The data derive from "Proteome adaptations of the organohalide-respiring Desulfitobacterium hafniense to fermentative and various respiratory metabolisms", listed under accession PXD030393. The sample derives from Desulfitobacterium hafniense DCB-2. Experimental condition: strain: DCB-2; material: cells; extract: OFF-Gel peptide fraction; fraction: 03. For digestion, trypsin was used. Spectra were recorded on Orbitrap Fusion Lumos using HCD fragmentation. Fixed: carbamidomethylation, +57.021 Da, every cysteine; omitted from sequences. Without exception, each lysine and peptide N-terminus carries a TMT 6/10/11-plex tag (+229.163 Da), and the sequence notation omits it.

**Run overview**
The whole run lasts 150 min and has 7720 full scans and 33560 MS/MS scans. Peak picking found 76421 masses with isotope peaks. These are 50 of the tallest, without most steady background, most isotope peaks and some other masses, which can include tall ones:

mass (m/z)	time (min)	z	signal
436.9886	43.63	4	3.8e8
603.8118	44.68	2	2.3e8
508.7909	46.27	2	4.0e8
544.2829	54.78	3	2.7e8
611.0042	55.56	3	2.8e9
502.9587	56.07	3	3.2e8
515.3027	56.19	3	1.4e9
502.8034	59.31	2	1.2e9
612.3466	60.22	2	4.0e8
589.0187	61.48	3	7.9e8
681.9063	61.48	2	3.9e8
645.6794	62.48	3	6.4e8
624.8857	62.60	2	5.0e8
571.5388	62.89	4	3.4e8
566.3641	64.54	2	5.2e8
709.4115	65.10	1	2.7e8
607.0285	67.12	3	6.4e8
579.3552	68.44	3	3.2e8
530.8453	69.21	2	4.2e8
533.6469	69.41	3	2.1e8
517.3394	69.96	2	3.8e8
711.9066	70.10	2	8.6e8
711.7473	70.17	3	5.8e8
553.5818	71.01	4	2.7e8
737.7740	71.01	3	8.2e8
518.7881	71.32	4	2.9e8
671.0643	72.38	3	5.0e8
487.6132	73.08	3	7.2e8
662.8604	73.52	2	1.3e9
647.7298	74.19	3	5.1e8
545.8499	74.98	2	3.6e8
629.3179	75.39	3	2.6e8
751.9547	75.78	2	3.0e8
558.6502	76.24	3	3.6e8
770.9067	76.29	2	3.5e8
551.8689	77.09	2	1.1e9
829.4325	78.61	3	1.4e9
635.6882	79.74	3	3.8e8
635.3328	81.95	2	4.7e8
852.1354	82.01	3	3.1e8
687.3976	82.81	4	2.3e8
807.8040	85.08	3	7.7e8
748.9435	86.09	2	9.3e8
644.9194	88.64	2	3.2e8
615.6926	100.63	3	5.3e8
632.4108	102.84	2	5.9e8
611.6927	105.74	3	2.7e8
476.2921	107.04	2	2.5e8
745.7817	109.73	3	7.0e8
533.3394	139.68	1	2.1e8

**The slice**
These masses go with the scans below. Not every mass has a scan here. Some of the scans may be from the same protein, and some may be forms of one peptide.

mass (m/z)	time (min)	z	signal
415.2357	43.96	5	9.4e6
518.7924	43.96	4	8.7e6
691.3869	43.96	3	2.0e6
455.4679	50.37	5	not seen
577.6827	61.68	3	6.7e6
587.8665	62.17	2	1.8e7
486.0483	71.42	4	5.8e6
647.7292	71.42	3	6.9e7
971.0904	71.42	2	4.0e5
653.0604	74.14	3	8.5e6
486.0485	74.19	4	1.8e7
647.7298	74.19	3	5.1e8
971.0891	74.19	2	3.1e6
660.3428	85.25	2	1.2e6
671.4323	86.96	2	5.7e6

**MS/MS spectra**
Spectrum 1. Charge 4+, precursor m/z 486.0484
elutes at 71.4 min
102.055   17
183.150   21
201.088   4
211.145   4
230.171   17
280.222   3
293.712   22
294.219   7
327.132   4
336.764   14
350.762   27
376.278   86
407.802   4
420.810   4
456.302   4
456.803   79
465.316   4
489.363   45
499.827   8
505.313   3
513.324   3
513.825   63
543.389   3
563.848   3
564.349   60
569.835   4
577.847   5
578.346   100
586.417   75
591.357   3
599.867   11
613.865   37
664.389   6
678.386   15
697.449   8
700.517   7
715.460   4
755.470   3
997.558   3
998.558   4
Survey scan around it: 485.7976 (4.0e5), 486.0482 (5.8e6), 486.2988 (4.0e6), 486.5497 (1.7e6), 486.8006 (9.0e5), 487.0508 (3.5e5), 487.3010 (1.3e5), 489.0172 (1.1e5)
What each peak is: 376.278 [y1+ +K] | 489.363 [y2+ +I] | 586.417 [y3+ +P] | 293.712 [y3++] | 715.460 [y4+ +E] | 294.219 [b1++ +K] | 700.517 [b2+ +I] | 350.762 [b2++] | 456.803 [b4++ +PD] | 513.825 [b5++ +N] | 578.346 [b6++ +E] | 613.865 [b7++ +A] | 678.386 [b8++ +E] | 697.449 [y4-H2O+] | 505.313 [b5-NH3++] | 569.835 [b6-NH3++] | 183.150 [int IP-CO] | 201.088 [int EA] | 211.145 [int IP] | 327.132 [int PDN] | 102.055 [immonium E] | 230.171 [whole tag]
Putative IDs: {"KIPDNEAEPIK": "99%"}

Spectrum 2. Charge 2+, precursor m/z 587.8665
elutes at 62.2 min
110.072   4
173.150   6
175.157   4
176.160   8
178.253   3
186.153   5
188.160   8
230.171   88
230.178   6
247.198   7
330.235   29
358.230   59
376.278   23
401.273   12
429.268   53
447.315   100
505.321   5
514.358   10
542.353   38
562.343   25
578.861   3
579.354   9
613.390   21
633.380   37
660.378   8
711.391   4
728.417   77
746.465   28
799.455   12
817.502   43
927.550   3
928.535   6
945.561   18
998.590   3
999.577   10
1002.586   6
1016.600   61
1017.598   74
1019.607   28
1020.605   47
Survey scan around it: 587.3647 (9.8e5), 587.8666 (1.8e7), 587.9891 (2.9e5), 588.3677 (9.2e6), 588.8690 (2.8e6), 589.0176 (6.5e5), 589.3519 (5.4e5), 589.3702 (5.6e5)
What each peak is: 376.278 [y1+ +K] | 447.315 [y2+ +A] | 562.343 [y3+ +D] | 633.380 [y4+ +A] | 746.465 [y5+ +L] | 817.502 [y6+ +A] | 358.230 [b1+ +Q] | 429.268 [b2+ +A] | 542.353 [b3+ +L] | 613.390 [b4+ +A] | 728.417 [b5+ +D] | 799.455 [b6+ +A] | 711.391 [b5-NH3+] | 330.235 [a1+] | 401.273 [a2+] | 514.358 [a3+] | 578.861 [precursor-H2O++] | 579.354 [precursor-NH3++] | 230.171 [whole tag]
Putative IDs: {"QALADAK": "99%"}

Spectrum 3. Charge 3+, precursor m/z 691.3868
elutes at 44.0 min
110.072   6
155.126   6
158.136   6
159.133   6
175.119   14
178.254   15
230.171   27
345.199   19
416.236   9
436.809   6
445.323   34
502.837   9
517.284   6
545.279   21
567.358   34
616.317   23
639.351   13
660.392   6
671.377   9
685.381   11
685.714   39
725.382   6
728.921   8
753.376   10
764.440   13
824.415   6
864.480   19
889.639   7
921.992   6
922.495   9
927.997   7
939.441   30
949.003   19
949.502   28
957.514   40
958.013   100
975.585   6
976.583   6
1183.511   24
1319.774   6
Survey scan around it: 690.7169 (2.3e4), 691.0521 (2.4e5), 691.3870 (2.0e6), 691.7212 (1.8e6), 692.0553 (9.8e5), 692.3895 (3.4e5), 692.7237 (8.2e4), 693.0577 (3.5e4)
What each peak is: 175.119 [y1+ +R] | 889.639 [y3+ +KK] | 445.323 [y3++] | 502.837 [y4++ +D] | 567.358 [y5++ +E] | 1319.774 [y7+ +AD] | 660.392 [y7++] | 728.921 [y8++ +H] | 764.440 [y9++ +A] | 864.480 [y11++ +AE] | 345.199 [b1+ +D] | 416.236 [b2+ +A] | 545.279 [b3+ +E] | 616.317 [b4+ +A] | 753.376 [b5+ +H] | 824.415 [b6+ +A] | 939.441 [b7+ +D] | 1183.511 [b9+ +ED] | 436.809 [y3-NH3++] | 517.284 [a3+] | 725.382 [a5+] | 685.381 [precursor-H2O+++] | 685.714 [precursor-NH3+++] | 110.072 [immonium H] | 230.171 [whole tag]
Putative IDs: {"DAEAHADEDKKR": "99%"}

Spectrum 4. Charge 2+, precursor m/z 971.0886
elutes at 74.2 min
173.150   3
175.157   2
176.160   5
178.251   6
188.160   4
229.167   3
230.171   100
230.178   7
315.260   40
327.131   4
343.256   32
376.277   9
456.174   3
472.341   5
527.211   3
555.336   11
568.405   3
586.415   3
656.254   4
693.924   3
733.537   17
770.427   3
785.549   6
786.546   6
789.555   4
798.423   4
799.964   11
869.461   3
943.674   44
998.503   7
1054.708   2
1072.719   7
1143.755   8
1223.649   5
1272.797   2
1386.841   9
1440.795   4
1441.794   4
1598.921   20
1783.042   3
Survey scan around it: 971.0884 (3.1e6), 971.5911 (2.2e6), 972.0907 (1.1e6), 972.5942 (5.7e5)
What each peak is: 376.277 [y1+ +K] | 733.537 [y2+ +K] | 943.674 [y4+ +PI] | 1072.719 [y5+ +E] | 1143.755 [y6+ +A] | 1272.797 [y7+ +E] | 1386.841 [y8+ +N] | 693.924 [y8++] | 1598.921 [y10+ +PD] | 799.964 [y10++] | 343.256 [b1+ +I] | 555.336 [b3+ +PD] | 798.423 [b5+ +NE] | 869.461 [b6+ +A] | 998.503 [b7+ +E] | 1054.708 [y5-H2O+] | 315.260 [a1+] | 770.427 [a5+] | 327.131 [int PDN] | 456.174 [int PDNE] | 527.211 [int PDNEA] | 568.405 [int PIK] | 656.254 [int PDNEAE] | 230.171 [whole tag]
Putative IDs: {"IPDNEAEPIKK": "99%"}

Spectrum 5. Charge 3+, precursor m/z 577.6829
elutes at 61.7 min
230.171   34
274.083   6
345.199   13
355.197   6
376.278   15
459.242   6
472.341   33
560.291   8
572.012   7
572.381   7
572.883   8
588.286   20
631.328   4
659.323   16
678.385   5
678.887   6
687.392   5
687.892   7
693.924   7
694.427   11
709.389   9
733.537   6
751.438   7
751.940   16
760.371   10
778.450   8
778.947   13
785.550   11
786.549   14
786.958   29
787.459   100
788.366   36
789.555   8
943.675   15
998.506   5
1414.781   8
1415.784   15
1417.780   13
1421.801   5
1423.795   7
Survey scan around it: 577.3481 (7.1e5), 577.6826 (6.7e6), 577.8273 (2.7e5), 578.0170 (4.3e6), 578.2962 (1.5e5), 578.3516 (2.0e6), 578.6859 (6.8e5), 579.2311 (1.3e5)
Relative to scan 4, the neutral mass is about 210.14 Da lighter. The peaks in common include that scan's y1+, y2+, y4+ and y8++. Shifted by that mass: that scan's b3+ to 345.199 (b1+ here), b5+ to 588.286 (b3+ here), b6+ to 659.323 (b4+ here), b7+ to 788.366 (b5+ here).
What each peak is: 376.278 [y1+ +K] | 733.537 [y2+ +K] | 943.675 [y4+ +PI] | 472.341 [y4++] | 572.381 [y6++ +AE] | 693.924 [y8++ +NE] | 345.199 [b1+ +D] | 459.242 [b2+ +N] | 588.286 [b3+ +E] | 659.323 [b4+ +A] | 788.366 [b5+ +E] | 998.506 [b7+ +PI] | 678.385 [b8++ +K] | 560.291 [a3+] | 631.328 [a4+] | 760.371 [a5+] | 572.012 [precursor-NH3+++] | 230.171 [whole tag] | 572.883 [y6++ isotope] | 678.887 [b8++ isotope] | 694.427 [y8++ isotope]
Putative IDs: {"DNEAEPIKK": "99%"}

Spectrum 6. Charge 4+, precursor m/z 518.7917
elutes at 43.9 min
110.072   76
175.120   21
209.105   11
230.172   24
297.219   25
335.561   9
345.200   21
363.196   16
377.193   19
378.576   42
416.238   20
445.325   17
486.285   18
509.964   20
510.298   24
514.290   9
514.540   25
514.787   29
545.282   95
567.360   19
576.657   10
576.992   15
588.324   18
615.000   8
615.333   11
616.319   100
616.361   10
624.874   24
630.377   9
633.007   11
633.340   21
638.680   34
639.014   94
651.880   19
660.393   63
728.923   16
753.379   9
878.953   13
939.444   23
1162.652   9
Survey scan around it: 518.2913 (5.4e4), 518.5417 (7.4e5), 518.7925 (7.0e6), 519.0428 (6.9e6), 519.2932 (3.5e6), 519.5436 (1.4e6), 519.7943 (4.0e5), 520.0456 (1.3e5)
Same neutral mass as scan 3, at another charge and at about the same time. The peaks in common include that scan's b4+, b5+, b7+, y1+, y3++, y5++, y7++ and y8++.
What each peak is: 175.120 [y1+ +R] | 445.325 [y3++ +KK] | 297.219 [y3+++] | 335.561 [y4+++ +D] | 567.360 [y5++ +E] | 378.576 [y5+++] | 624.874 [y6++ +D] | 660.393 [y7++ +A] | 728.923 [y8++ +H] | 486.285 [y8+++] | 509.964 [y9+++ +A] | 576.657 [y11+++ +AE] | 345.200 [b1+ +D] | 416.238 [b2+ +A] | 545.282 [b3+ +E] | 616.319 [b4+ +A] | 753.379 [b5+ +H] | 377.193 [b5++] | 939.444 [b7+ +AD] | 616.361 [y6-NH3++] | 651.880 [y7-NH3++] | 588.324 [a4+] | 514.290 [precursor-H2O++++] | 514.540 [precursor-NH3++++] | 209.105 [int AH] | 110.072 [immonium H] | 230.172 [whole tag] | 510.298 [y9+++ isotope] | 514.787 [precursor-NH3++++ isotope] | 576.992 [y11+++ isotope]
Putative IDs: {"DAEAHADEDKKR": "99%"}

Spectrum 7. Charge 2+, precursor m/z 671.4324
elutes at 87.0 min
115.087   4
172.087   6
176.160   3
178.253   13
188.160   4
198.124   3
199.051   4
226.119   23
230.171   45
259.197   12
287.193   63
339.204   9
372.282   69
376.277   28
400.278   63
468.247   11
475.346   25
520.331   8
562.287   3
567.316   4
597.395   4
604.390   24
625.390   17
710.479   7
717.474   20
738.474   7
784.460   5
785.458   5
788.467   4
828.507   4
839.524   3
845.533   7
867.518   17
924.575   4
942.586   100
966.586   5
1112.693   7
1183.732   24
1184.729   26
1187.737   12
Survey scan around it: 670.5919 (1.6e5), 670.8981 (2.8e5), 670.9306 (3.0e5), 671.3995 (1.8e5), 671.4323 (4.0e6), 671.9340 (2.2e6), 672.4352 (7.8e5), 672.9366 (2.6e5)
What each peak is: 376.277 [y1+ +K] | 475.346 [y2+ +V] | 604.390 [y3+ +E] | 717.474 [y4+ +I] | 845.533 [y5+ +Q] | 942.586 [y6+ +P] | 287.193 [b1+ +G] | 400.278 [b2+ +I] | 625.390 [b4+ +PQ] | 738.474 [b5+ +I] | 867.518 [b6+ +E] | 966.586 [b7+ +V] | 828.507 [y5-NH3+] | 924.575 [y6-H2O+] | 259.197 [a1+] | 372.282 [a2+] | 597.395 [a4+] | 710.479 [a5+] | 839.524 [a6+] | 198.124 [int PQ-CO] | 226.119 [int PQ] | 339.204 [int IPQ] | 468.247 [int PQIE] | 567.316 [int PQIEV] | 230.171 [whole tag]
Putative IDs: {"GIPQIEVK": "99%"}

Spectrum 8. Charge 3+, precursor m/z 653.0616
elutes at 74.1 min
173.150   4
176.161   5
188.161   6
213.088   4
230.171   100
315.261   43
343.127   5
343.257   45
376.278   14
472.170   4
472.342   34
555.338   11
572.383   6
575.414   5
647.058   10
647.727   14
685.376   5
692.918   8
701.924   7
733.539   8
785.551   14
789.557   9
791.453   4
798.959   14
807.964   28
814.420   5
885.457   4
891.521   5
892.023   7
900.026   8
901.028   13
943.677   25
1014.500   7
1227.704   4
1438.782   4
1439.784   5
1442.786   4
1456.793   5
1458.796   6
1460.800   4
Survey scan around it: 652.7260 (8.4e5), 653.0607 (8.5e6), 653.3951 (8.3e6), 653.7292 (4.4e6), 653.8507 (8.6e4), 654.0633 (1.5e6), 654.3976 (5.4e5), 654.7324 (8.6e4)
What each peak is: no ion series assigned
Putative IDs: no peptide assigned

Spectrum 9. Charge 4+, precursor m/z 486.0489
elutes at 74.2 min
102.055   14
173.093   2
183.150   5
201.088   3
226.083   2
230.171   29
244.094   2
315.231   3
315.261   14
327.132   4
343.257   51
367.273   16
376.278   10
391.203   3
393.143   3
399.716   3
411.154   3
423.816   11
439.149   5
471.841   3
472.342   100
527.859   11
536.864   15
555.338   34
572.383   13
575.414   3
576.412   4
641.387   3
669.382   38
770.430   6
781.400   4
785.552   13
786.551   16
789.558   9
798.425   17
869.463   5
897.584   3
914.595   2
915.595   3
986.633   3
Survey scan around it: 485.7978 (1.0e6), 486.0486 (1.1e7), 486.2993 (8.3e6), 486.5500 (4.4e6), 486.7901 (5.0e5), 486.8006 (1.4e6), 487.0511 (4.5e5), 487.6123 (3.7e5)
Same neutral mass as scan 4, at another charge and at about the same time. The peaks in common include scan 4's b1+, b3+, b5+, b6+ and y1+.
What each peak is: 376.278 [y1+ +K] | 367.273 [y2++ +K] | 423.816 [y3++ +I] | 472.342 [y4++ +P] | 315.231 [y4+++] | 536.864 [y5++ +E] | 572.383 [y6++ +A] | 343.257 [b1+ +I] | 555.338 [b3+ +PD] | 669.382 [b4+ +N] | 798.425 [b5+ +E] | 869.463 [b6+ +A] | 527.859 [y5-H2O++] | 781.400 [b5-NH3+] | 315.261 [a1+] | 641.387 [a4+] | 770.430 [a5+] | 173.093 [int EA-CO] | 201.088 [int EA] | 226.083 [int NE-H2O] | 244.094 [int NE] | 327.132 [int PDN] | 102.055 [immonium E] | 230.171 [whole tag]
Putative IDs: {"IPDNEAEPIKK": "99%"}

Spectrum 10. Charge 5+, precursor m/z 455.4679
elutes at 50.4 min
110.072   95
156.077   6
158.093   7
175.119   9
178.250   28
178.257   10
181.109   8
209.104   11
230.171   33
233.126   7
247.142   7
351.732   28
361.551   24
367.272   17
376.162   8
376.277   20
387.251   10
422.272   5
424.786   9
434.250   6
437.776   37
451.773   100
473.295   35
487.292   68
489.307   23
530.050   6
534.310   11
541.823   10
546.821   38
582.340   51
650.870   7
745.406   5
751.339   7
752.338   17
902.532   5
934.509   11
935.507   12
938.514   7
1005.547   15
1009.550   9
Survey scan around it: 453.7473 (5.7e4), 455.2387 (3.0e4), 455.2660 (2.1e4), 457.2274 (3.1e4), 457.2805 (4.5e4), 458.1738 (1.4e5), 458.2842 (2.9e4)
What each peak is: 376.277 [y1+ +K] | 367.272 [y2++ +K] | 424.786 [y3++ +D] | 489.307 [y4++ +E] | 546.821 [y5++ +D] | 582.340 [y6++ +A] | 650.870 [y7++ +H] | 434.250 [y7+++] | 351.732 [b2++ +KD] | 387.251 [b3++ +A] | 902.532 [b4+ +E] | 451.773 [b4++] | 487.292 [b5++ +A] | 181.109 [int AH-CO] | 209.104 [int AH] | 473.295 [int DK] | 110.072 [immonium H] | 230.171 [whole tag]
Putative IDs: {"KDAEAHADEDKK": "95%"}

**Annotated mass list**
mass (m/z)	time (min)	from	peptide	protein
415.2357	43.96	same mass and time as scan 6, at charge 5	DAEAHADEDKKR	dnaK
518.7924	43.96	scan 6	DAEAHADEDKKR	dnaK
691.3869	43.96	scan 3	DAEAHADEDKKR	dnaK
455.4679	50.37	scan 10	KDAEAHADEDKK	dnaK
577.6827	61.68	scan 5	DNEAEPIKK	dnaK
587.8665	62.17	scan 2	QALADAK	dnaK
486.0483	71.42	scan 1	KIPDNEAEPIK	dnaK
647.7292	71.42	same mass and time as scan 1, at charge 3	KIPDNEAEPIK	dnaK
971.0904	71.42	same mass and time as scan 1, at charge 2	KIPDNEAEPIK	dnaK
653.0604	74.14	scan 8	no label	-
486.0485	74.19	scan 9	IPDNEAEPIKK	dnaK
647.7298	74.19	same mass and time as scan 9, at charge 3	IPDNEAEPIKK	dnaK
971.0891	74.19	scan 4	IPDNEAEPIKK	dnaK
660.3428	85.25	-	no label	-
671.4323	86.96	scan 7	GIPQIEVK	dnaK

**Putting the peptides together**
- Scans 1, 2, 3, 4, 5, 6, 7, 9 and 10: 7 peptides of Chaperone protein DnaK (dnaK, B8FUN4). These scans cover residues 293-299, 439-446, 488-500 and 527-538 of its 614 residues.